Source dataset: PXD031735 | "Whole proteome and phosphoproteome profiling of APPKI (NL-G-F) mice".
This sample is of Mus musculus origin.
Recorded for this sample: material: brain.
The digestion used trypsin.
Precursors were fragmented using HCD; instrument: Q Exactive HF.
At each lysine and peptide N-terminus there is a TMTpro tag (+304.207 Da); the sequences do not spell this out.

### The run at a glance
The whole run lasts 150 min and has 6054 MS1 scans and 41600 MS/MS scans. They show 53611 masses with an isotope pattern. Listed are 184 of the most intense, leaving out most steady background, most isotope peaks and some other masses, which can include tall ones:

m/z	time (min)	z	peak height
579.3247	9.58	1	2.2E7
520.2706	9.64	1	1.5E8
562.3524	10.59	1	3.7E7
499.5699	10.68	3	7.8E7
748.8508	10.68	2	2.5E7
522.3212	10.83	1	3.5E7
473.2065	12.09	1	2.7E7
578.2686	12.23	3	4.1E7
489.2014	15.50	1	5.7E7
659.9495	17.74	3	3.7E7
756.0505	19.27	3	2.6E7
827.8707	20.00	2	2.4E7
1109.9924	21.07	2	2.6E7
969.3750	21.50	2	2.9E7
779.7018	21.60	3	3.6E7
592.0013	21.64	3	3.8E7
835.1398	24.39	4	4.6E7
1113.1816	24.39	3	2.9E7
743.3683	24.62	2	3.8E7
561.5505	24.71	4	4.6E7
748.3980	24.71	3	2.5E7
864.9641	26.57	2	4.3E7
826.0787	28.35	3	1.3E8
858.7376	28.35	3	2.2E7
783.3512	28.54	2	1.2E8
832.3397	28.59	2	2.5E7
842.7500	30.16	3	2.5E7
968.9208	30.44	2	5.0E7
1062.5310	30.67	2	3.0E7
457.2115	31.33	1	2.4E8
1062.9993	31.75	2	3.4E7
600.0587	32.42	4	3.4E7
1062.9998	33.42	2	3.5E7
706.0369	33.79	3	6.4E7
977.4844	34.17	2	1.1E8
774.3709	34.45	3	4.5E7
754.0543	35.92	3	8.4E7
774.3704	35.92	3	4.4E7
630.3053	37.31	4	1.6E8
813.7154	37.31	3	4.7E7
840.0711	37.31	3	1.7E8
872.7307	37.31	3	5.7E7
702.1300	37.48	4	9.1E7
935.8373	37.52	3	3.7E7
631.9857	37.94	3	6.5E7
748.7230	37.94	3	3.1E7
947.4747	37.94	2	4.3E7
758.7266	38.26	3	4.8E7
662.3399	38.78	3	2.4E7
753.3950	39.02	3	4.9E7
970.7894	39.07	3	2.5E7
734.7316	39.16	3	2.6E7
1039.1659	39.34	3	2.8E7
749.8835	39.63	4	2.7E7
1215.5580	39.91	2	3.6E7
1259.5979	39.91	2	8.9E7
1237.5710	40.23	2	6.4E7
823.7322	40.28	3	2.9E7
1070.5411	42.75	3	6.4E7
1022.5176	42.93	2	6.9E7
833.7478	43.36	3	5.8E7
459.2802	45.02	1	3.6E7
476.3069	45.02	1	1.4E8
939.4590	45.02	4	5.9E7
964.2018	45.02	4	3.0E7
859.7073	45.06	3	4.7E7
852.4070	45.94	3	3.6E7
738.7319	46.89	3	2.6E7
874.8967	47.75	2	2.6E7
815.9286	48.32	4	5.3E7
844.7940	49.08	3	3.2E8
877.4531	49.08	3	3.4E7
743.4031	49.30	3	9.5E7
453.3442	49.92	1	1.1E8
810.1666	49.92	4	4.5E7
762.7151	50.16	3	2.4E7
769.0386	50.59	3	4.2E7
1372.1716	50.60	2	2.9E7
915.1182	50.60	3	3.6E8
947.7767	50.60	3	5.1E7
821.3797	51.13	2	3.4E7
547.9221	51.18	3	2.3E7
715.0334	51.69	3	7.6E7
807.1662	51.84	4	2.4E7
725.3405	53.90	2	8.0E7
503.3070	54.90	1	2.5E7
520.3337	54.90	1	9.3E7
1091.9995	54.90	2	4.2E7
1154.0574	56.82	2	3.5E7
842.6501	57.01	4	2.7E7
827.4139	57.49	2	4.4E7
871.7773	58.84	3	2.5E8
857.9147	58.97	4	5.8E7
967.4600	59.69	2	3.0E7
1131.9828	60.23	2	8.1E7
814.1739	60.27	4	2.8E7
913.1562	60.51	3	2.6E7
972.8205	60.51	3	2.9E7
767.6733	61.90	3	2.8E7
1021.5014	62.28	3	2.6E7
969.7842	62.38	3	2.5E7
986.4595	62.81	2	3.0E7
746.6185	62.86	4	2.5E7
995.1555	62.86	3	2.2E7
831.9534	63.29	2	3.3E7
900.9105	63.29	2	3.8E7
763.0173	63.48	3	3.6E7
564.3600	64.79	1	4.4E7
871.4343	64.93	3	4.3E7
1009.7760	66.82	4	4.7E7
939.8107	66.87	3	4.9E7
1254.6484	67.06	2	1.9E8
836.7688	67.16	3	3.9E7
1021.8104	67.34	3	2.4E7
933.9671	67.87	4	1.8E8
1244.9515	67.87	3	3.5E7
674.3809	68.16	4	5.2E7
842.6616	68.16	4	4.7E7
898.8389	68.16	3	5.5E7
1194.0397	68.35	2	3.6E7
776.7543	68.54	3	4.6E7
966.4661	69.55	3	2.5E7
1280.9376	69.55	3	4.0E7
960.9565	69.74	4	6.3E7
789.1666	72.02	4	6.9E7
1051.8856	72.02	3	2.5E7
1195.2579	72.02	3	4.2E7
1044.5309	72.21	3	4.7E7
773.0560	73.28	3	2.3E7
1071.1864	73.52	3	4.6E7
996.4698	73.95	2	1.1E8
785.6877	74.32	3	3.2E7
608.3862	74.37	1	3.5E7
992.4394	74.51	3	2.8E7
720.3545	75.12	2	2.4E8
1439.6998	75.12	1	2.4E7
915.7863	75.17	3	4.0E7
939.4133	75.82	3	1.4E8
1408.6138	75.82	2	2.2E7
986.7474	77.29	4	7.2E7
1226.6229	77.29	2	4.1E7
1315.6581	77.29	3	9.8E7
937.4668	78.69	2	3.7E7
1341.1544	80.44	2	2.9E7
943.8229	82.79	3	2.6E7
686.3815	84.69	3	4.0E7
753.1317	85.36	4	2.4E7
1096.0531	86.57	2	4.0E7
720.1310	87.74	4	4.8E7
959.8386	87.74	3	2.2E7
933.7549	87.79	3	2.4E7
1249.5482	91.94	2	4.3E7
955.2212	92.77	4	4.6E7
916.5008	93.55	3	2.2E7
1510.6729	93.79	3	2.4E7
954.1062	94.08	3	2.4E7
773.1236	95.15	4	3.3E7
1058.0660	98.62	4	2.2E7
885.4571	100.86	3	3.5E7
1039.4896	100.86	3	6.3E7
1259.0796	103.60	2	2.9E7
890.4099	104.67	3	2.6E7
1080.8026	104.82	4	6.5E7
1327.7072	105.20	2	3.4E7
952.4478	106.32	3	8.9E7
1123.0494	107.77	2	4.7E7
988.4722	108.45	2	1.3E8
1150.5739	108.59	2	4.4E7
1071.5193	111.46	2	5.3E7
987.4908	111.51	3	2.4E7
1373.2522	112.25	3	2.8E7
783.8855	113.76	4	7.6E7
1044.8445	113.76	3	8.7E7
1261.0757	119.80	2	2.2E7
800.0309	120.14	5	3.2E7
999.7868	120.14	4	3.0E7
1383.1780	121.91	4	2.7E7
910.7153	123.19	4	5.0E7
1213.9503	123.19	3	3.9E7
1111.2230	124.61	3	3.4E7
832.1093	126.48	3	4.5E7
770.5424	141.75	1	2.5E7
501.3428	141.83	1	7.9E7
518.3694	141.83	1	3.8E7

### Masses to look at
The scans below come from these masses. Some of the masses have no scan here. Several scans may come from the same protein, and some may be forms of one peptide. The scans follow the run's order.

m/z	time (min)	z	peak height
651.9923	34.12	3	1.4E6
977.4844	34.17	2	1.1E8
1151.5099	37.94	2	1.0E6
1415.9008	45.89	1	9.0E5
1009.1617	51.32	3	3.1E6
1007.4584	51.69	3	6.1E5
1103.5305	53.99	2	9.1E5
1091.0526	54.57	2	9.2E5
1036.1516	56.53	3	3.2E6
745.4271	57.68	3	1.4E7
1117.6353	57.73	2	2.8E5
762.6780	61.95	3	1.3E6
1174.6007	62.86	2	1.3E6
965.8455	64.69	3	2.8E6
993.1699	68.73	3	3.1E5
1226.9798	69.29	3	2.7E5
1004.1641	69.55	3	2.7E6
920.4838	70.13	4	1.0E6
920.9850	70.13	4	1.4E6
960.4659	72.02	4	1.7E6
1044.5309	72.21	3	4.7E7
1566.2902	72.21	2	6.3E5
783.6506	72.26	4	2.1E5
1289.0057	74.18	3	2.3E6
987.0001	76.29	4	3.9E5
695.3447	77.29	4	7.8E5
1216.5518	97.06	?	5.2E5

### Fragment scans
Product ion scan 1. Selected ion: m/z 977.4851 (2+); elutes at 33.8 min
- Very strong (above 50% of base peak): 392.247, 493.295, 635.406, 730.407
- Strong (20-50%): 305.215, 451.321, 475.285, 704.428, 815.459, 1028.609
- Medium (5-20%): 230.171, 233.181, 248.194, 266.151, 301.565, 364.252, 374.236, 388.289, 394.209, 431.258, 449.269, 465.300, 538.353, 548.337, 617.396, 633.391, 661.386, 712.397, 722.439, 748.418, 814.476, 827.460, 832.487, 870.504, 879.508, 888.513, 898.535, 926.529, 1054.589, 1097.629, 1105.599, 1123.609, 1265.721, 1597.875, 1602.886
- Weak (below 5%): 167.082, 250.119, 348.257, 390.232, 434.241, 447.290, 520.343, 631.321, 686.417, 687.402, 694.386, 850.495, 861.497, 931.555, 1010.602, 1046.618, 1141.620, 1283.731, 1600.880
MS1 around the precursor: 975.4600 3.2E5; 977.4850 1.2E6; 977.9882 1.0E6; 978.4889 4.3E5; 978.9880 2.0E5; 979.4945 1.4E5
Sequence: STPAS(ph)PVQS(ph)PSK - 0.99
From: Beta-adducin (Add2, Q9QYB8)
Peak annotations: 305.215 = cleaved tag, 364.252 = a1, 392.247 = b1, 451.321 = y1, 465.300 = a2, 475.285 = b2-18, 493.295 = b2, 520.343 = y2-18, 538.353 = y2, 617.396 = y3-18, 633.391 = a4, 635.406 = y3, 661.386 = b4, 704.428 = y4-98, 730.407 = b5-98, 827.460 = b6-98, 832.487 = y5-98, 926.529 = b7-98, 931.555 = y6-98, 1028.609 = y7-98, 1054.589 = b8-98

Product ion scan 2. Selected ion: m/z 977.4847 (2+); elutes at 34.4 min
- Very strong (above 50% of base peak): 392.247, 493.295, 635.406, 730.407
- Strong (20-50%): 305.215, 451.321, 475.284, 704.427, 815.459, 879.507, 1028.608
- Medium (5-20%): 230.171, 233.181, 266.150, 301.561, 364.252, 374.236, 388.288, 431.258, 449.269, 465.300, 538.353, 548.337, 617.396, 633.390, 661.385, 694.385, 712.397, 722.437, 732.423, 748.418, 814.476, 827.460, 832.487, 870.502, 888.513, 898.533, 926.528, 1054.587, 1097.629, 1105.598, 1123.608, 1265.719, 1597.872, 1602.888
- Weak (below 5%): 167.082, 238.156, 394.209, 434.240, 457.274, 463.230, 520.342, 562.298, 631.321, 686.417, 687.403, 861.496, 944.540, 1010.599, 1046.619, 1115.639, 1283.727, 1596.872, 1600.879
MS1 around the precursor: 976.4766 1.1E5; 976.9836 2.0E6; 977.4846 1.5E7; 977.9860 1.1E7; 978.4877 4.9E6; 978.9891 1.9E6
Same precursor as scan 1. Recurring here: that scan's b1, b2, b4, y1, y2 and y3.
Sequence: STPAS(ph)PVQS(ph)PSK - 0.99
From: Beta-adducin (Add2, Q9QYB8)
Peak annotations: 305.215 = cleaved tag, 364.252 = a1, 392.247 = b1, 451.321 = y1, 465.300 = a2, 475.284 = b2-18, 493.295 = b2, 520.342 = y2-18, 538.353 = y2, 617.396 = y3-18, 633.390 = a4, 635.406 = y3, 661.385 = b4, 704.427 = y4-98, 730.407 = b5-98, 827.460 = b6-98, 832.487 = y5-98, 926.528 = b7-98, 1028.608 = y7-98, 1054.587 = b8-98

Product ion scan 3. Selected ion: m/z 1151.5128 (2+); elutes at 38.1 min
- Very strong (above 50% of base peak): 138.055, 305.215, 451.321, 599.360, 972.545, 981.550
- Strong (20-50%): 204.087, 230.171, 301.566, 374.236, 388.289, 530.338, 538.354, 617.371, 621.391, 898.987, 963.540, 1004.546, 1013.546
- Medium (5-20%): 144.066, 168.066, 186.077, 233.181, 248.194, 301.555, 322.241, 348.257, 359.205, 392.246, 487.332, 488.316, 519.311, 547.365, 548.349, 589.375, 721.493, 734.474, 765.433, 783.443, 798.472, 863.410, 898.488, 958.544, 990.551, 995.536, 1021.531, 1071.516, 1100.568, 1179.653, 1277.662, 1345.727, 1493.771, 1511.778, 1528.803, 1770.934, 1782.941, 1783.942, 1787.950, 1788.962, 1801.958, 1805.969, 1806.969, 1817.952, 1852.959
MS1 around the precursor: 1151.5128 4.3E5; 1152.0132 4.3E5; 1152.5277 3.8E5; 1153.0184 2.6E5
Sequence: SRS(ph)PS(ph)T(ph)ESQLM(ox)SK - 0.35; SRS(ph)PS(ph)TES(ph)QLM(ox)SK - 0.35; SRS(ph)PST(ph)ES(ph)QLM(ox)SK - 0.25
From: Beta-adducin (Add2, Q9QYB8)
Peak annotations (top candidate): 305.215 = cleaved tag, 392.246 = b1, 451.321 = y1, 530.338 = b2-18, 538.354 = y2, 548.349 = b2, 617.371 = b3-98, 621.391 = y3-64, 734.474 = y4-64, 798.472 = y4

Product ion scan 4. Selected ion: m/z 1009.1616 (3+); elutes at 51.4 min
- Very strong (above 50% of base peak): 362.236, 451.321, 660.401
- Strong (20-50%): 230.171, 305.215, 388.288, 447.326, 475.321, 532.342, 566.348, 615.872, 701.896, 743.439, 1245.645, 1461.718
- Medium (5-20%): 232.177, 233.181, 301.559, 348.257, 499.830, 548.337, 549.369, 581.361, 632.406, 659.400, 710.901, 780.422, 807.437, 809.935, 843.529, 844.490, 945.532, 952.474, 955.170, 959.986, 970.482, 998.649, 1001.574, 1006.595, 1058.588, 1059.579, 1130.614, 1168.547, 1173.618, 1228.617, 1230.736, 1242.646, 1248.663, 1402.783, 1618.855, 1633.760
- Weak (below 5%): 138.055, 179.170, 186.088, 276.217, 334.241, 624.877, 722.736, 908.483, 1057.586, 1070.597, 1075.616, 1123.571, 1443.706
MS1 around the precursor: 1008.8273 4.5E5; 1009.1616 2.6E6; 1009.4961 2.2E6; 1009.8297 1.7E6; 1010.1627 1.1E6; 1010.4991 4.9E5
Sequence: GLGQM(ox)TTNADTDGDS(ph)YKDK - 0.99
From: Beta-adducin (Add2, Q9QYB8)
Peak annotations: 186.088 = int GQ, 305.215 = cleaved tag, 334.241 = a1, 362.236 = b1, 447.326 = a2, 451.321 = y1, 475.321 = b2, 499.830 = y3(2+), 532.342 = b3, 548.337 = y2-18, 566.348 = y2, 581.361 = y4(2+), 615.872 = y5-98(2+), 632.406 = a4, 660.401 = b4, 701.896 = y7-98(2+), 743.439 = b5-64, 807.437 = b5, 809.935 = y9-98(2+), 844.490 = b6-64, 908.483 = b6, 945.532 = b7-64, 959.986 = y12-98(2+), 998.649 = y3, 1059.579 = b8-64, 1123.571 = b8, 1130.614 = b9-64, 1230.736 = y5-98, 1245.645 = b10-64, 1402.783 = y7-98, 1461.718 = b12-64, 1618.855 = y9-98, 1633.760 = b14-64

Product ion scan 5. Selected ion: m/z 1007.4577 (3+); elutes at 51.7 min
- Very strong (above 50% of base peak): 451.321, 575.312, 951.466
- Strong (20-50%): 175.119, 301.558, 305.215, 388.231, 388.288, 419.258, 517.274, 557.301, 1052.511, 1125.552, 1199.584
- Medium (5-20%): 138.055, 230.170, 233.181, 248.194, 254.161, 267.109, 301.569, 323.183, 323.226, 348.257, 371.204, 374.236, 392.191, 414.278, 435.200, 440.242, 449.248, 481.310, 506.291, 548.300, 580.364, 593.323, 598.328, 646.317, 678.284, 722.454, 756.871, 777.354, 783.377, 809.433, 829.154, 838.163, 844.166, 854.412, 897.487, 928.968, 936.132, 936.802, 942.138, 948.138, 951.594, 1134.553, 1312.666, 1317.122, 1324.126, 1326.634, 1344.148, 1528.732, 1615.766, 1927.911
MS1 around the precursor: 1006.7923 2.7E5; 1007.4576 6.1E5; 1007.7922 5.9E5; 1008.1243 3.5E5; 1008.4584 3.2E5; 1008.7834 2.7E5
Sequence: NSS(ph)PRS(ph)PTNSSEIFTPAHEENVR - 0.85
From: Mapk-regulated corepressor-interacting protein 1 (Mcrip1, Q3UGS4)
Peak annotations: 175.119 = y1, 254.161 = int PR, 267.109 = int HE, 305.215 = cleaved tag, 371.204 = y3-17, 388.231 = y3, 392.191 = y6(2+), 419.258 = b1, 435.200 = int PAHE, 506.291 = b2, 517.274 = y4, 575.312 = b3-98, 646.317 = y5, 678.284 = int PAHEEN, 783.377 = y6, 854.412 = y7, 951.466 = y8, 1052.511 = y9, 1125.552 = y20-98(2+), 1199.584 = y10, 1312.666 = y11, 1528.732 = y13, 1615.766 = y14, 1927.911 = y17

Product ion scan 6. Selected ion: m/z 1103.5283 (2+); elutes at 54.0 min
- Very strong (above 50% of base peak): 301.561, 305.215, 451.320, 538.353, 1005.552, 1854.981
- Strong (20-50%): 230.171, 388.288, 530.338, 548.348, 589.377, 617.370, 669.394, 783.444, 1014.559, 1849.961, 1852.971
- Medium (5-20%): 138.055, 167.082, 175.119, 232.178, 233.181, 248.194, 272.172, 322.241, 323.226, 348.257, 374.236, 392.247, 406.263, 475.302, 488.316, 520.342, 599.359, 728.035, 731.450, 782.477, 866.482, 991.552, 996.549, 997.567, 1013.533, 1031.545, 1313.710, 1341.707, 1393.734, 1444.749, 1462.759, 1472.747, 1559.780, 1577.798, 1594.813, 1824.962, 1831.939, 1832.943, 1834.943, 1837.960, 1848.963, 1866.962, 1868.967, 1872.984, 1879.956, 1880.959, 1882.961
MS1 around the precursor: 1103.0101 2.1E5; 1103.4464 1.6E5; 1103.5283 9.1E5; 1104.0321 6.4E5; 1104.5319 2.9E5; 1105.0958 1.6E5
Sequence: SRS(ph)PS(ph)TESQLMSK - 0.45; SRS(ph)PST(ph)ESQLMSK - 0.30; SRS(ph)PSTES(ph)QLMSK - 0.20
From: Beta-adducin (Add2, Q9QYB8)
Peak annotations (top candidate): 305.215 = cleaved tag, 392.247 = b1, 451.320 = y1, 520.342 = y2-18, 530.338 = b2-18, 538.353 = y2, 548.348 = b2, 617.370 = b3-98, 669.394 = y3, 782.477 = y4, 997.567 = y6, 1393.734 = y10-98

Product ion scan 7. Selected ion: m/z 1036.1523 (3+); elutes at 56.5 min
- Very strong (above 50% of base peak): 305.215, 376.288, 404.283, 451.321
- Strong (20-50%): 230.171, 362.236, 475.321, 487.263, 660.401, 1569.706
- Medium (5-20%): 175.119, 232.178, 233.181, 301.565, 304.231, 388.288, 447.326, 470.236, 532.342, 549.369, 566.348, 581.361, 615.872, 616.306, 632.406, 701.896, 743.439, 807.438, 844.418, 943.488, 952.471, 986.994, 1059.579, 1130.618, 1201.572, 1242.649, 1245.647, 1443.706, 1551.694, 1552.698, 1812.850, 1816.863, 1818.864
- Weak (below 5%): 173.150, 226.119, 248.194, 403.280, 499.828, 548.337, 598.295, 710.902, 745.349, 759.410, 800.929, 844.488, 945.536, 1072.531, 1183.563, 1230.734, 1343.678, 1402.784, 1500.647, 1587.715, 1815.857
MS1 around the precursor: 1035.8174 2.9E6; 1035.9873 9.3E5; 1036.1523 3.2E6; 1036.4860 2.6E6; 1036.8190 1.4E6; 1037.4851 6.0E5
Sequence: GLGQM(ox)T(ph)TNADTDGDS(ph)YKDK at M+1 - 0.50; GLGQM(ox)TT(ph)NADTDGDS(ph)YKDK at M+1 - 0.35; GLGQM(ox)TTNADT(ph)DGDS(ph)YKDK at M+1 - 0.10
From: Beta-adducin (Add2, Q9QYB8)
Peak annotations (top candidate): 305.215 = cleaved tag, 362.236 = b1, 447.326 = a2, 451.321 = y1, 475.321 = b2, 499.828 = y3(2+), 532.342 = b3, 548.337 = y2-18, 566.348 = y2, 581.361 = y4(2+), 615.872 = y5-98(2+), 632.406 = a4, 660.401 = b4, 701.896 = y7-98(2+), 743.439 = b5-64, 759.410 = y8-98(2+), 807.438 = b5, 1230.734 = y5-98, 1402.784 = y7-98

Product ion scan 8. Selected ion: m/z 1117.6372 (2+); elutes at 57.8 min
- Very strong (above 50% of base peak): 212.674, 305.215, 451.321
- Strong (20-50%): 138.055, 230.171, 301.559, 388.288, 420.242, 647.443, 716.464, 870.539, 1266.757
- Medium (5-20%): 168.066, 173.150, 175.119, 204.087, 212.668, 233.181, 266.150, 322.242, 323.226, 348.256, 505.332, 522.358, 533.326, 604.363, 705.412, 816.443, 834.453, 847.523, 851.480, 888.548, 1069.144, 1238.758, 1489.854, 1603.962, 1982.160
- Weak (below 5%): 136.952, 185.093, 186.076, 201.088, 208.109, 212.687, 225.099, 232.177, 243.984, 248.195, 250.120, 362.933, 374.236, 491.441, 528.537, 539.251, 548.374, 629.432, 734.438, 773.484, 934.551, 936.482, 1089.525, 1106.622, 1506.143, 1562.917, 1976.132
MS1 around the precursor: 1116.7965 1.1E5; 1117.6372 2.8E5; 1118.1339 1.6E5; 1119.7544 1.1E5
Sequence: DIATEKPGS(ph)PVK - 0.99
From: Beta-adducin (Add2, Q9QYB8)
Peak annotations: 305.215 = cleaved tag, 420.242 = b1, 451.321 = y1, 505.332 = a2, 533.326 = b2, 604.363 = b3, 629.432 = y3-18, 647.443 = y3, 705.412 = b4, 716.464 = y4-98, 734.438 = int ATEK, 773.484 = y5-98, 816.443 = b5-18, 834.453 = b5, 851.480 = y10(2+), 870.539 = y6-98, 1238.758 = a6, 1266.757 = b6, 1489.854 = b9-98, 1603.962 = y10-98

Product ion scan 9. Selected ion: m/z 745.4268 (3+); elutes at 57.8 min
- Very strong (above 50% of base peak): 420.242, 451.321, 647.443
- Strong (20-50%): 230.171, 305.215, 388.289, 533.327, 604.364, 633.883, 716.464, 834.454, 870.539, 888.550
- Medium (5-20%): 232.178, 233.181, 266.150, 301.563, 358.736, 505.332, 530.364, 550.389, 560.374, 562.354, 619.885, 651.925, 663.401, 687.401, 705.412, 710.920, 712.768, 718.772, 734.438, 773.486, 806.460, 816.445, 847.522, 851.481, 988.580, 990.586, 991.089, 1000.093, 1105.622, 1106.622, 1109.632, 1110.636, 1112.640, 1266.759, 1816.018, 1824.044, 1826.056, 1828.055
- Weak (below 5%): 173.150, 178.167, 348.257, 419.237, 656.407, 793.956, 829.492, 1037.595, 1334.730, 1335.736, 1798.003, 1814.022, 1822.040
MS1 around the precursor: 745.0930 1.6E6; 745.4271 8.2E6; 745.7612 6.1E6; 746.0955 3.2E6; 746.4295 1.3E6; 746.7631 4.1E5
The same neutral mass as scan 8, in a different charge state and at about the same time. The peaks in common include that scan's b2, b3, b4, b5, b6, y1, y3 and y10(2+).
Sequence: DIATEKPGS(ph)PVK - 0.99
From: Beta-adducin (Add2, Q9QYB8)
Peak annotations: 305.215 = cleaved tag, 358.736 = y4-98(2+), 420.242 = b1, 451.321 = y1, 505.332 = a2, 530.364 = int KP, 533.327 = b2, 550.389 = y2, 562.354 = int EK, 604.364 = b3, 633.883 = b6(2+), 647.443 = y3, 651.925 = y7-98(2+), 663.401 = int TEK, 687.401 = b4-18, 705.412 = b4, 710.920 = b8(2+), 712.768 = precursor-98(3+), 716.464 = y4-98, 734.438 = int ATEK, 773.486 = y5-98, 793.956 = b10-98(2+), 806.460 = a5, 816.445 = b5-18, 834.454 = b5, 851.481 = y10(2+), 870.539 = y6-98, 1266.759 = b6, 1798.003 = y11-17

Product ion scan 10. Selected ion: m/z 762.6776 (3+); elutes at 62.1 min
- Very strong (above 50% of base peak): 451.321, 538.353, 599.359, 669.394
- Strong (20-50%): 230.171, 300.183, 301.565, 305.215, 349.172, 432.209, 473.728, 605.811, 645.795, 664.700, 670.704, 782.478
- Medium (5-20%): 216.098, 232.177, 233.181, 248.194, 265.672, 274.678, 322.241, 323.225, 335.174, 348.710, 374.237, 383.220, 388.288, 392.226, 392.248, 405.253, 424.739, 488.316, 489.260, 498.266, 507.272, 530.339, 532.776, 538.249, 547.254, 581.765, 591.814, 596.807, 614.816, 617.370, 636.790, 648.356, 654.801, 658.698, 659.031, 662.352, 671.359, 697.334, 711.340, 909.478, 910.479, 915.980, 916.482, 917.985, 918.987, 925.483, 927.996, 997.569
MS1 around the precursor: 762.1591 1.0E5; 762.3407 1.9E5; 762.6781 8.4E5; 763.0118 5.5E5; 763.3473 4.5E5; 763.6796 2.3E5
Sequence: S(ph)RS(ph)PS(ph)TESQLMSK - 0.45; S(ph)RS(ph)PST(ph)ESQLMSK - 0.35; SRS(ph)PS(ph)T(ph)ESQLMSK - 0.05
From: Beta-adducin (Add2, Q9QYB8)
Peak annotations (top candidate): 265.672 = b2-98(2+), 305.215 = cleaved tag, 349.172 = b3-98(2+), 451.321 = y1, 530.339 = b2-98, 538.353 = y2, 669.394 = y3, 697.334 = b3-98, 782.478 = y4, 997.569 = y6

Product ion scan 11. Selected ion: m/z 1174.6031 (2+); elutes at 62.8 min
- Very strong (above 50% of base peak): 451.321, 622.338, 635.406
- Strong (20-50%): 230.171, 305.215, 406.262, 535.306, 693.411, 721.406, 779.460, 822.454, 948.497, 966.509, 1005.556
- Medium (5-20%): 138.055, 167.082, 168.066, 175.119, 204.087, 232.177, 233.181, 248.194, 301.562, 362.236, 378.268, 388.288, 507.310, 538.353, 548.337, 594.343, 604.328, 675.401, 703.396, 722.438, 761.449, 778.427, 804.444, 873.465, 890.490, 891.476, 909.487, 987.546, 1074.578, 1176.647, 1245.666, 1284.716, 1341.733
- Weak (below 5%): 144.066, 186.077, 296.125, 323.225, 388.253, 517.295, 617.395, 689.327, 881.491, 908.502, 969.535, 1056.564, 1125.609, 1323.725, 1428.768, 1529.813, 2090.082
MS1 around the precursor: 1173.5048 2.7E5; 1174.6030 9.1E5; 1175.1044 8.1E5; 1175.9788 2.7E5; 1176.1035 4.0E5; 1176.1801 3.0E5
Sequence: TESVTSGPLS(ph)PEGSPSK - 0.99
From: Beta-adducin (Add2, Q9QYB8)
Peak annotations: 305.215 = cleaved tag, 378.268 = a1, 406.262 = b1, 451.321 = y1, 507.310 = a2, 517.295 = b2-18, 535.306 = b2, 538.353 = y2, 594.343 = a3, 604.328 = b3-18, 617.395 = y3-18, 622.338 = b3, 635.406 = y3, 693.411 = a4, 703.396 = b4-18, 721.406 = b4, 722.438 = y4, 761.449 = y5-18, 779.460 = y5, 804.444 = b5-18, 822.454 = b5, 881.491 = a6, 890.490 = y6-18, 891.476 = b6-18, 908.502 = y6, 909.487 = b6, 948.497 = b7-18, 966.509 = b7, 987.546 = y7-18, 1005.556 = y7, 1074.578 = y8-98, 1125.609 = precursor-98(2+), 1176.647 = b9, 1245.666 = b10-98, 1284.716 = y10-98, 1341.733 = y11-98, 1428.768 = y12-98, 1529.813 = y13-98

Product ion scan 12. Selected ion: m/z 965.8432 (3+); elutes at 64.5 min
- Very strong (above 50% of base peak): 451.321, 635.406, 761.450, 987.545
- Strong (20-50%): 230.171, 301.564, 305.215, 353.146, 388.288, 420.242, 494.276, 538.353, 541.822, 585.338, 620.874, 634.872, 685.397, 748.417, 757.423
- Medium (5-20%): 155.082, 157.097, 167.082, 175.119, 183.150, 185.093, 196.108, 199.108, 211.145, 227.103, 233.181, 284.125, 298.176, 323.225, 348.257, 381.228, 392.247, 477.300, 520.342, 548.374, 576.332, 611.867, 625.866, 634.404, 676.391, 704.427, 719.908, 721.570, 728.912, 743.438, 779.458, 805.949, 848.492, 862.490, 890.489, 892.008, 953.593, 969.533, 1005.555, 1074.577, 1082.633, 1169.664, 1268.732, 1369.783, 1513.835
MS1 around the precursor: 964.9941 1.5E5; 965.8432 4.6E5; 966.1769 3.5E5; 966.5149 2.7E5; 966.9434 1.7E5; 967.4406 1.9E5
Relative to scan 11, the neutral mass is about 547.32 Da heavier. The peaks in common include that scan's y1, y2 and y3. Moved by the same mass: scan 11's b1 to 953.593 (b3 here), b2 to 1082.633 (b4 here), b3 to 1169.664 (b5 here), b4 to 1268.732 (b6 here), b5 to 1369.783 (b7 here).
Sequence: DKTESVTSGPLSPEGS(ph)PSK - 0.99
From: Beta-adducin (Add2, Q9QYB8)
Peak annotations: 155.082 = int GP, 157.097 = int SP-28, 167.082 = int SP-18, 183.150 = int PL-28, 185.093 = int SP, 199.108 = int PE-28, 211.145 = int PL, 227.103 = int PE, 284.125 = int PEG, 298.176 = int PLS, 305.215 = cleaved tag, 381.228 = y5-98(2+), 392.247 = a1, 420.242 = b1, 451.321 = y1, 477.300 = b3(2+), 494.276 = y7-98(2+), 520.342 = y2-18, 538.353 = y2, 541.822 = b4(2+), 576.332 = b5-18(2+), 585.338 = b5(2+), 625.866 = b6-18(2+), 634.872 = b6(2+), 635.406 = y3, 676.391 = b7-18(2+), 685.397 = b7(2+), 704.427 = y4-98, 719.908 = b8-18(2+), 728.912 = b8(2+), 748.417 = b9-18(2+), 757.423 = b9(2+), 761.450 = y5-98, 805.949 = b10(2+), 862.490 = b11(2+), 890.489 = y6-98, 953.593 = b3, 987.545 = y7-98, 1074.577 = y8-98, 1082.633 = b4, 1169.664 = b5, 1268.732 = b6, 1369.783 = b7, 1513.835 = b9

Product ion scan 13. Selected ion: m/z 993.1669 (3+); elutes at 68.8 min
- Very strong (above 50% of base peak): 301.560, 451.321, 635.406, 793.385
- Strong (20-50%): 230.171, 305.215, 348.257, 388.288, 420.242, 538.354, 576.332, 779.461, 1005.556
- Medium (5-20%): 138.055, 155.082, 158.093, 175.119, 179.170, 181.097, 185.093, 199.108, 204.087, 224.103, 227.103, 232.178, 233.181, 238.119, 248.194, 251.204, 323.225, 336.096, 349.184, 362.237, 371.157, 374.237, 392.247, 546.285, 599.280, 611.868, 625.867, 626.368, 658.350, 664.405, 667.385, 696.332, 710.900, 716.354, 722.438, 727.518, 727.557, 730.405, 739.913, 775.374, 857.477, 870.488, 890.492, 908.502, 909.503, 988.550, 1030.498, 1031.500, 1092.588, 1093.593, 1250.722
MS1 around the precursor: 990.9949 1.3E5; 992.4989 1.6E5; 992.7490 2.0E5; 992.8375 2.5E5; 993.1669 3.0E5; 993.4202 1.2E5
Sequence: DKTES(ph)VTS(ph)GPLSPEGSPSK at M+2 - 0.40; DKTES(ph)VT(ph)SGPLSPEGSPSK at M+2 - 0.20; DKT(ph)ESVTS(ph)GPLSPEGSPSK at M+2 - 0.15; DKTES(ph)VTSGPLS(ph)PEGSPSK at M+2 - 0.10
From: Beta-adducin (Add2, Q9QYB8)
Peak annotations (top candidate): 305.215 = cleaved tag, 371.157 = int SPEG, 392.247 = a1, 420.242 = b1, 451.321 = y1, 538.354 = y2, 576.332 = b5-98(2+), 625.867 = b6-98(2+), 626.368 = b6-98(2+) M+1, 635.406 = y3, 722.438 = y4, 779.461 = y5, 890.492 = y6-18, 908.502 = y6, 909.503 = y6 M+1, 1005.556 = y7, 1092.588 = y8, 1093.593 = y8 M+1, 1250.722 = b6-98

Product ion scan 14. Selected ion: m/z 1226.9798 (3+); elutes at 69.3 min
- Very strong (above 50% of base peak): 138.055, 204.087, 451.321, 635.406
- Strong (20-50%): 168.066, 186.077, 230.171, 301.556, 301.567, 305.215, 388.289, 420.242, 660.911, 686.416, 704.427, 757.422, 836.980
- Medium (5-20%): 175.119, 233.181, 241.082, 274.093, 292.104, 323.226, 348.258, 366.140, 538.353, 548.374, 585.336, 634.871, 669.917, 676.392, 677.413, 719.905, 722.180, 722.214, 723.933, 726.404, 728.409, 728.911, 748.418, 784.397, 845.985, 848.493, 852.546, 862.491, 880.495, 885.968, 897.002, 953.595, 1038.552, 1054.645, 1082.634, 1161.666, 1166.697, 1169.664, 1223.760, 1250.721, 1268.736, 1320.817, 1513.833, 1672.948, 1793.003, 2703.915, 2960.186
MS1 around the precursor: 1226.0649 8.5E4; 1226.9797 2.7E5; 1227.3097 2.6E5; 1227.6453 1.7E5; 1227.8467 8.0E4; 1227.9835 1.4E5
Against scan 12, the neutral mass is about 783.41 Da heavier. Recurring here: that scan's b6(2+), b8(2+), b9, b9(2+), b11(2+), y1, y2 and y3.
Sequence: DKTESVTSGPLS(ph)PEGSPSKS(ph)PSK - 0.95
From: Beta-adducin (Add2, Q9QYB8)
Peak annotations: 305.215 = cleaved tag, 420.242 = b1, 451.321 = y1, 538.353 = y2, 585.336 = b5(2+), 634.871 = b6(2+), 635.406 = y3, 660.911 = y7-98(2+), 676.392 = b7-18(2+), 704.427 = y4-98, 719.905 = b8-18(2+), 728.911 = b8(2+), 748.418 = b9-18(2+), 757.422 = b9(2+), 784.397 = y4-18, 845.985 = y11-98(2+), 852.546 = b2, 862.491 = b11(2+), 885.968 = y11-18(2+), 897.002 = b12-98(2+), 953.595 = b3, 1038.552 = b15-98(2+), 1054.645 = a4, 1082.634 = b4, 1169.664 = b5, 1223.760 = y6-98, 1250.721 = b6-18, 1268.736 = b6, 1320.817 = y7-98, 1513.833 = b9, 1793.003 = b12-98

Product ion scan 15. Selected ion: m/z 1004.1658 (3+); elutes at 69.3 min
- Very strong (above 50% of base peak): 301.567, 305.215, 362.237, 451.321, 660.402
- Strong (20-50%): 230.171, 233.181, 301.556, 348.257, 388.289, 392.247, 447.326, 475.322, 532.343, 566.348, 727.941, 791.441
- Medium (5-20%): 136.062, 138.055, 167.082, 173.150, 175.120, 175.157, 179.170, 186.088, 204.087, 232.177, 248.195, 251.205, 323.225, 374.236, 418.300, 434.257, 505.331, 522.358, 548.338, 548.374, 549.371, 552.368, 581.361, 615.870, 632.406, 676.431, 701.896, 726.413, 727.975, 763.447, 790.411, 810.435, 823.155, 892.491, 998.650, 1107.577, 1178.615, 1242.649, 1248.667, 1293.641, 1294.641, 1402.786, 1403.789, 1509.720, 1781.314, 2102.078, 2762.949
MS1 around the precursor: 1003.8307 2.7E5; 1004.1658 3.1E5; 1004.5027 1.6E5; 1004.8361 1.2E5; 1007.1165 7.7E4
Sequence: GLGQMTTNADTDGDS(ph)YKDK at M+1 - 0.99
From: Beta-adducin (Add2, Q9QYB8)
Peak annotations: 186.088 = int GQ, 305.215 = cleaved tag, 362.237 = b1, 447.326 = a2, 451.321 = y1, 475.322 = b2, 532.343 = b3, 548.338 = y2-18, 566.348 = y2, 581.361 = y4(2+), 615.870 = y5-98(2+), 632.406 = a4, 660.402 = b4, 701.896 = y7-98(2+), 763.447 = a5, 791.441 = b5, 892.491 = b6, 998.650 = y3, 1107.577 = b8, 1178.615 = b9, 1293.641 = b10, 1294.641 = b10 M+1, 1402.786 = y7-98, 1403.789 = y7-98 M+1, 1509.720 = b12

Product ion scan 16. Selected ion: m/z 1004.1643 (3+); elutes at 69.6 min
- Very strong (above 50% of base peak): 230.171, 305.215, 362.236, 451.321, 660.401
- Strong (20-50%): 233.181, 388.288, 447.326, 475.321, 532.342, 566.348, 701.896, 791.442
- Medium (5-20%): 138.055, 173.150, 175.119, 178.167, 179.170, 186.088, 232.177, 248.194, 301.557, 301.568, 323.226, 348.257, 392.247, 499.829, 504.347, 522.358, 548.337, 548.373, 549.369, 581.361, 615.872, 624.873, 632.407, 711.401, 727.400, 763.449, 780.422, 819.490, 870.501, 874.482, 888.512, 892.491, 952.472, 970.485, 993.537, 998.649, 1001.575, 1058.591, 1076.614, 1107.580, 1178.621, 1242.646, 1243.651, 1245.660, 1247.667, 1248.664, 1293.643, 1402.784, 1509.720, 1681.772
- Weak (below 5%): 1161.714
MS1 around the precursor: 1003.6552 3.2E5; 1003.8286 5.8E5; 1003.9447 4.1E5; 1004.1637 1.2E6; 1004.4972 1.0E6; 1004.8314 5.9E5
Sequence: GLGQMTTNADTDGDS(ph)YKDK at M+1 - 0.99
From: Beta-adducin (Add2, Q9QYB8)
Peak annotations: 186.088 = int GQ, 305.215 = cleaved tag, 362.236 = b1, 447.326 = a2, 451.321 = y1, 475.321 = b2, 499.829 = y3(2+), 504.347 = a3, 532.342 = b3, 548.337 = y2-18, 566.348 = y2, 581.361 = y4(2+), 615.872 = y5-98(2+), 632.407 = a4, 660.401 = b4, 701.896 = y7-98(2+), 711.401 = int YKD, 763.449 = a5, 791.442 = b5, 874.482 = b6-18, 892.491 = b6, 993.537 = b7, 998.649 = y3, 1107.580 = b8, 1161.714 = y4, 1178.621 = b9, 1293.643 = b10, 1402.784 = y7-98, 1509.720 = b12, 1681.772 = b14

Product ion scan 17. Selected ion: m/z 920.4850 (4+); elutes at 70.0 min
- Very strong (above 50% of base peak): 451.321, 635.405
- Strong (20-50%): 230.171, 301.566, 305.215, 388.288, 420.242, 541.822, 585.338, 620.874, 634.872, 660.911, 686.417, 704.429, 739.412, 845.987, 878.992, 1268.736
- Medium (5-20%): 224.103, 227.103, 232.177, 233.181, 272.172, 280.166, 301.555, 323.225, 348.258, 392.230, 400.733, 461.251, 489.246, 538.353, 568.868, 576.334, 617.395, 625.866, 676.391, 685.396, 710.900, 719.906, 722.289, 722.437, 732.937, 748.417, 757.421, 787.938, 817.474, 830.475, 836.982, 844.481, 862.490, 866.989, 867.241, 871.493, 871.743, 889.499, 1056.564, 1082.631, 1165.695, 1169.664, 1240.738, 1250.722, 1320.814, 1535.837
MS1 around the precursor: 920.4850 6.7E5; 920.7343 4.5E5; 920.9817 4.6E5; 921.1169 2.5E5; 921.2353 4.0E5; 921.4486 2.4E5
The same neutral mass as scan 14, at another charge. A modification may sit on another residue here, which would move the fragments between the two sites. Recurring here: that scan's b4, b5, b5(2+), b6, b6(2+), y1, y2 and y3.
Sequence: DKTESVTS(ph)GPLSPEGSPSKS(ph)PSK - 0.50; DKTESVTSGPLS(ph)PEGSPSKS(ph)PSK - 0.20; DKTESVT(ph)SGPLSPEGSPSKS(ph)PSK - 0.15; DKTESVTS(ph)GPLSPEGSPS(ph)KSPSK - 0.05
From: Beta-adducin (Add2, Q9QYB8)
Peak annotations (top candidate): 227.103 = int PE, 305.215 = cleaved tag, 420.242 = b1, 451.321 = y1, 538.353 = y2, 541.822 = b4(2+), 568.868 = y5-98(2+), 576.334 = b5-18(2+), 585.338 = b5(2+), 617.395 = y3-18, 625.866 = b6-18(2+), 634.872 = b6(2+), 635.405 = y3, 660.911 = y7-98(2+), 676.391 = b7-18(2+), 685.396 = b7(2+), 704.429 = y4-98, 719.906 = b8-98(2+), 732.937 = y9-98(2+), 748.417 = b9-98(2+), 845.987 = y11-98(2+), 889.499 = y12-98(2+), 1082.631 = b4, 1169.664 = b5, 1240.738 = a6, 1250.722 = b6-18, 1268.736 = b6, 1320.814 = y7-98

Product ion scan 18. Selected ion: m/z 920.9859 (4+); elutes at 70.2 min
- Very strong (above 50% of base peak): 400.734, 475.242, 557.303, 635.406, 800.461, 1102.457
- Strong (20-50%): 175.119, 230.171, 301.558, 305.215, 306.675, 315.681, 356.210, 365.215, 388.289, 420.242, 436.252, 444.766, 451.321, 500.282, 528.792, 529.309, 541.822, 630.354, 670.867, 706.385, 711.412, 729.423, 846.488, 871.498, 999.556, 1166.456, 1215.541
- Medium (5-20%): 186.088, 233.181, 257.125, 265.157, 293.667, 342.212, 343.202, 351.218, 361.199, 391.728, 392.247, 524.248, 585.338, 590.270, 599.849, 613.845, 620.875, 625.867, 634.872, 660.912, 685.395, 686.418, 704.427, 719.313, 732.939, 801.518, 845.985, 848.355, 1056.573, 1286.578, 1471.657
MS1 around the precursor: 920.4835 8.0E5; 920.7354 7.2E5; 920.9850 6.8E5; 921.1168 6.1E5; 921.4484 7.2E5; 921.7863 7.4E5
Sequence: DKTESVTSGPLS(ph)PEGSPSKS(ph)PSK at M+2 - 0.60; DKTESVTS(ph)GPLSPEGSPSKS(ph)PSK at M+2 - 0.20
From: Beta-adducin (Add2, Q9QYB8), if the peptide is right
Peak annotations (top candidate): 305.215 = cleaved tag, 392.247 = a1, 420.242 = b1, 451.321 = y1, 541.822 = b4(2+), 585.338 = b5(2+), 625.867 = b6-18(2+), 634.872 = b6(2+), 635.406 = y3, 660.912 = y7-98(2+), 685.395 = b7(2+), 704.427 = y4-98, 732.939 = y9-98(2+), 845.985 = y11-98(2+), 846.488 = y11-98(2+) M+1

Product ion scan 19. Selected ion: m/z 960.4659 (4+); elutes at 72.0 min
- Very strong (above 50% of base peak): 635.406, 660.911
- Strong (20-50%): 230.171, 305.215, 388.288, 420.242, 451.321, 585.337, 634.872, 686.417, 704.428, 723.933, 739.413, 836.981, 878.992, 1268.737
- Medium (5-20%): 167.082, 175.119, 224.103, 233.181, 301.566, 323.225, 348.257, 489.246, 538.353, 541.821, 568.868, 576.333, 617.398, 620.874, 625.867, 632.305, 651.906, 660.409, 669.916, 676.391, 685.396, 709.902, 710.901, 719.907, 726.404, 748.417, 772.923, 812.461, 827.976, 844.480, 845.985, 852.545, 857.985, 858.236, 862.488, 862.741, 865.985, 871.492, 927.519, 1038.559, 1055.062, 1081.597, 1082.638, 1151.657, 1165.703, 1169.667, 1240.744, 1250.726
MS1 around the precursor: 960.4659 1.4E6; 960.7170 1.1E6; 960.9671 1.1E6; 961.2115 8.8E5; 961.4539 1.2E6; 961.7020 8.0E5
Relative to scan 14, the neutral mass is about 159.92 Da heavier. Recurring here: that scan's b4, b5, b5(2+), b6, b6(2+), y1, y2 and y3.
Sequence: DKTESVTS(ph)GPLS(ph)PEGS(ph)PSKS(ph)PSK - 0.75; DKTESVT(ph)SGPLS(ph)PEGS(ph)PSKS(ph)PSK - 0.20
From: Beta-adducin (Add2, Q9QYB8)
Peak annotations (top candidate): 305.215 = cleaved tag, 420.242 = b1, 451.321 = y1, 538.353 = y2, 541.821 = b4(2+), 568.868 = y5-98(2+), 576.333 = b5-18(2+), 585.337 = b5(2+), 617.398 = y3-18, 625.867 = b6-18(2+), 634.872 = b6(2+), 635.406 = y3, 660.911 = y7-98(2+), 676.391 = b7-18(2+), 685.396 = b7(2+), 704.428 = y4-98, 709.902 = y7(2+), 719.907 = b8-98(2+), 748.417 = b9-98(2+), 772.923 = y9-98(2+), 852.545 = b2, 1082.638 = b4, 1151.657 = b5-18, 1169.667 = b5, 1240.744 = a6, 1250.726 = b6-18, 1268.737 = b6

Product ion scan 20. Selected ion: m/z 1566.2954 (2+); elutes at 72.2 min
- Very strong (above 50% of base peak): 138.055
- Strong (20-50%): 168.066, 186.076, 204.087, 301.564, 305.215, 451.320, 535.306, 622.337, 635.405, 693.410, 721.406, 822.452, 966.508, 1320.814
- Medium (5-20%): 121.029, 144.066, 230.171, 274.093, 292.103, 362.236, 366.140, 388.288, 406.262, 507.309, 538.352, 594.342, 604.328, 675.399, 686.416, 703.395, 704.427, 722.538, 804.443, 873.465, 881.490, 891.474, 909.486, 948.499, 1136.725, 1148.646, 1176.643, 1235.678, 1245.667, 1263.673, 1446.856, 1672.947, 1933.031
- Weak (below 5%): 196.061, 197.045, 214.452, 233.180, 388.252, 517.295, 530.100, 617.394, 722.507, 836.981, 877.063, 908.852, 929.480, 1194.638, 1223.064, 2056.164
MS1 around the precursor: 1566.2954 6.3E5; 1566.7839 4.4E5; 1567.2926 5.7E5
Compared with scan 14, the neutral mass is about 547.34 Da lighter. The peaks in common include scan 14's y1, y2 and y3. Moved by the same mass: scan 14's b3 to 406.262 (b1 here), b4 to 535.306 (b2 here), b5 to 622.337 (b3 here), b6 to 721.406 (b4 here), b9 to 966.508 (b7 here).
Sequence: TESVTSGPLSPEGS(ph)PSKS(ph)PSK - 0.90; TESVTSGPLS(ph)PEGSPSKS(ph)PSK - 0.05
From: Beta-adducin (Add2, Q9QYB8)
Peak annotations (top candidate): 305.215 = cleaved tag, 406.262 = b1, 451.320 = y1, 507.309 = a2, 517.295 = b2-18, 535.306 = b2, 538.352 = y2, 594.342 = a3, 604.328 = b3-18, 617.394 = y3-18, 622.337 = b3, 635.405 = y3, 693.410 = a4, 703.395 = b4-18, 704.427 = y4-98, 721.406 = b4, 804.443 = b5-18, 822.452 = b5, 881.490 = a6, 891.474 = b6-18, 909.486 = b6, 929.480 = y12-98(2+), 948.499 = b7-18, 966.508 = b7, 1136.725 = y5-98, 1148.646 = a9, 1176.643 = b9, 1235.678 = a10, 1245.667 = b10-18, 1263.673 = b10, 1320.814 = y7-98

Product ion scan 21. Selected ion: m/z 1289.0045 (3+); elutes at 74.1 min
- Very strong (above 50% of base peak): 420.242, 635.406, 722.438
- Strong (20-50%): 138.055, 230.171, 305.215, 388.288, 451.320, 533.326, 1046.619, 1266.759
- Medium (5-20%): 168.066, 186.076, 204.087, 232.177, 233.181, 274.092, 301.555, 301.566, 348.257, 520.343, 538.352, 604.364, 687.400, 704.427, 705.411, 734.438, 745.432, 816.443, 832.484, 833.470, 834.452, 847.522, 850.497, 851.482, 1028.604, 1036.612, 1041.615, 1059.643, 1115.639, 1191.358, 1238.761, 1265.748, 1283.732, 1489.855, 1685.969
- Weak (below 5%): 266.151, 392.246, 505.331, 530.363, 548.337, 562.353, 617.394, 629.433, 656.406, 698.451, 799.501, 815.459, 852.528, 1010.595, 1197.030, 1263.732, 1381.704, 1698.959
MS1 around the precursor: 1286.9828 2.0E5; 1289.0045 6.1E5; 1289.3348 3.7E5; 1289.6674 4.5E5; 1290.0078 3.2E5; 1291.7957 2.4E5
Against scan 8, this peptide measures about 1630.73 Da heavier. Recurring here: that scan's b1, b2, b3, b4, b5, b6 and y1.
Sequence: DIATEKPGS(ph)PVKST(ph)PAS(ph)PVQSPSK - 0.75; DIATEKPGS(ph)PVKS(ph)TPAS(ph)PVQSPSK - 0.20
From: Beta-adducin (Add2, Q9QYB8)
Peak annotations (top candidate): 305.215 = cleaved tag, 392.246 = a1, 420.242 = b1, 451.320 = y1, 505.331 = a2, 520.343 = y2-18, 530.363 = int KP, 533.326 = b2, 538.352 = y2, 562.353 = int EK, 604.364 = b3, 617.394 = y3-18, 629.433 = int PVK, 635.406 = y3, 687.400 = b4-18, 704.427 = y4-18, 705.411 = b4, 722.438 = y4, 734.438 = int ATEK, 745.432 = b9-98(2+), 816.443 = b5-18, 832.484 = y5-18, 833.470 = y5-17, 834.452 = b5, 850.497 = y5, 1028.604 = y7-18, 1046.619 = y7, 1059.643 = b12-98(2+), 1115.639 = y8-98, 1238.761 = a6, 1266.759 = b6, 1283.732 = y10-98, 1381.704 = y10, 1489.855 = b9-98, 1685.969 = b11-98

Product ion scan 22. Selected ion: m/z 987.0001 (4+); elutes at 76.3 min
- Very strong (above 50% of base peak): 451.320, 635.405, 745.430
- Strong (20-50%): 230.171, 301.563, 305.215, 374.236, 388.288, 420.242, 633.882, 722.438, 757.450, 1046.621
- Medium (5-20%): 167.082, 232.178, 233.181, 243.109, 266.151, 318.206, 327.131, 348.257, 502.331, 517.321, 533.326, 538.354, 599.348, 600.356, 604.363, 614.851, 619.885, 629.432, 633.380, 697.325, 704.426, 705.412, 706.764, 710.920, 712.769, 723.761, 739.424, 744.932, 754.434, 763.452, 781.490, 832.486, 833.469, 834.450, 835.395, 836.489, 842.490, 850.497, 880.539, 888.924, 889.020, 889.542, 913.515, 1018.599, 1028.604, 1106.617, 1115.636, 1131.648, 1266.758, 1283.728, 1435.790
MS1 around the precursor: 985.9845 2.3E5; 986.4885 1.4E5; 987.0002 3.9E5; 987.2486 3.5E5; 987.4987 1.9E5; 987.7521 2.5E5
Against scan 8, this peptide measures about 1710.71 Da heavier. Recurring here: that scan's b1, b2, b3, b4, b5, b6 and y1.
Sequence: DIATEKPGS(ph)PVKS(ph)T(ph)PAS(ph)PVQSPSK - 0.95
From: Beta-adducin (Add2, Q9QYB8)
Peak annotations: 305.215 = cleaved tag, 318.206 = y3(2+), 420.242 = b1, 451.320 = y1, 533.326 = b2, 538.354 = y2, 604.363 = b3, 629.432 = int PVK, 633.882 = b6(2+), 635.405 = y3, 704.426 = y4-18, 705.412 = b4, 710.920 = b8(2+), 722.438 = y4, 739.424 = b12(3+), 745.430 = b9-98(2+), 832.486 = y5-18, 833.469 = y5-17, 834.450 = b5, 850.497 = y5, 1028.604 = y7-18, 1046.621 = y7, 1115.636 = y8-98, 1266.758 = b6, 1283.728 = y10-98

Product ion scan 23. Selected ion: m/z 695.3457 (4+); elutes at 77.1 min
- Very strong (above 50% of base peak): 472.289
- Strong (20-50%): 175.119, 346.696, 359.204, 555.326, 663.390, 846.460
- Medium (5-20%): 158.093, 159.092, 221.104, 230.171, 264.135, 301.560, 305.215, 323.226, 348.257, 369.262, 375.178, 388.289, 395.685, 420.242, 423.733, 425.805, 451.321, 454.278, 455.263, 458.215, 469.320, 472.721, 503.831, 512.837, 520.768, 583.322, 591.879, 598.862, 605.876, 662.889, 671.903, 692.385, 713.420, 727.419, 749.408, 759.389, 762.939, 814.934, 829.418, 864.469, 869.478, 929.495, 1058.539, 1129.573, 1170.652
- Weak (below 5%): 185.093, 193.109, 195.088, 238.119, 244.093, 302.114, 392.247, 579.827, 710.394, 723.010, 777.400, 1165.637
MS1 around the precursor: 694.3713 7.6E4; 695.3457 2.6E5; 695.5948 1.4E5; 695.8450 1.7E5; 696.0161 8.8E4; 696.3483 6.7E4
Sequence: KLSSWDQAET(ph)PGHT(ph)PSLR - 0.99
From: Splicing factor 3B subunit 1 (Sf3b1, Q99NB9)
Peak annotations: 158.093 = y1-17, 159.092 = imm. W, 175.119 = y1, 185.093 = int PS, 195.088 = int GH, 244.093 = int DQ, 302.114 = int WD, 305.215 = cleaved tag, 346.696 = y6-98(2+), 369.262 = b1(2+), 395.685 = y6(2+), 423.733 = y8-98(2+), 425.805 = b2(2+), 454.278 = y4-18, 455.263 = y4-17, 469.320 = b3(2+), 472.289 = y4, 472.721 = y8(2+), 503.831 = b4-18(2+), 512.837 = b4(2+), 555.326 = y5-98, 605.876 = b5(2+), 663.390 = b6(2+), 692.385 = y6-98, 727.419 = b7(2+), 749.408 = y7-98, 762.939 = b8(2+), 846.460 = y8-98

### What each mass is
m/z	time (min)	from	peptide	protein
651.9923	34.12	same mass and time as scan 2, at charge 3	STPAS(ph)PVQS(ph)PSK	Add2
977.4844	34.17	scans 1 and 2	STPAS(ph)PVQS(ph)PSK	Add2
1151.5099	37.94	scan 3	SRS(ph)PS(ph)T(ph)ESQLM(ox)SK (site uncertain)	Add2
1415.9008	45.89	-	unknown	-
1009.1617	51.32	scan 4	GLGQM(ox)TTNADTDGDS(ph)YKDK	Add2
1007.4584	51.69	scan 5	NSS(ph)PRS(ph)PTNSSEIFTPAHEENVR	Mcrip1
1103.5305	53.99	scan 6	SRS(ph)PS(ph)TESQLMSK (site uncertain)	Add2
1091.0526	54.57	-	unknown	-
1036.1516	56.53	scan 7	GLGQM(ox)T(ph)TNADTDGDS(ph)YKDK at M+1 (site uncertain)	Add2
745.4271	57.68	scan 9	DIATEKPGS(ph)PVK	Add2
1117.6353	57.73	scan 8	DIATEKPGS(ph)PVK	Add2
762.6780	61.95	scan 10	S(ph)RS(ph)PS(ph)TESQLMSK (site uncertain)	Add2
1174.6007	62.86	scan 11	TESVTSGPLS(ph)PEGSPSK	Add2
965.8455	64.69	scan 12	DKTESVTSGPLSPEGS(ph)PSK	Add2
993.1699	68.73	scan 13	DKTES(ph)VTS(ph)GPLSPEGSPSK at M+2 (site uncertain)	Add2
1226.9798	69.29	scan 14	DKTESVTSGPLS(ph)PEGSPSKS(ph)PSK	Add2
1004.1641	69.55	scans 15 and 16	GLGQMTTNADTDGDS(ph)YKDK at M+1	Add2
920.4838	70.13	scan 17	DKTESVTS(ph)GPLSPEGSPSKS(ph)PSK (site uncertain)	Add2
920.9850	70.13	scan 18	DKTESVTSGPLS(ph)PEGSPSKS(ph)PSK at M+2 (uncertain)	Add2, if the peptide is right
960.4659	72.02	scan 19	DKTESVTS(ph)GPLS(ph)PEGS(ph)PSKS(ph)PSK (site uncertain)	Add2
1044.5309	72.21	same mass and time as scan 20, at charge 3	TESVTSGPLSPEGS(ph)PSKS(ph)PSK (site uncertain)	Add2
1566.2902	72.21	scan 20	TESVTSGPLSPEGS(ph)PSKS(ph)PSK (site uncertain)	Add2
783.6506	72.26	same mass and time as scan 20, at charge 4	TESVTSGPLSPEGS(ph)PSKS(ph)PSK (site uncertain)	Add2
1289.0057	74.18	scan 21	DIATEKPGS(ph)PVKST(ph)PAS(ph)PVQSPSK (site uncertain)	Add2
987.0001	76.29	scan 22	DIATEKPGS(ph)PVKS(ph)T(ph)PAS(ph)PVQSPSK	Add2
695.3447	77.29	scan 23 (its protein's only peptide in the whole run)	KLSSWDQAET(ph)PGHT(ph)PSLR	Sf3b1 (rests on one peptide)
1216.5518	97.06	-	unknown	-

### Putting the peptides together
- Scans 1, 2, 3, 4, 6, 7, 8, 9, 10, 11, 12, 13, 14, 15, 16, 17, 19, 20, 21 and 22: 9 peptides of Beta-adducin (Add2, Q9QYB8). These scans cover residues 528-540, 586-609 and 664-703 of its 725 residues. Scan 18 may belong here too.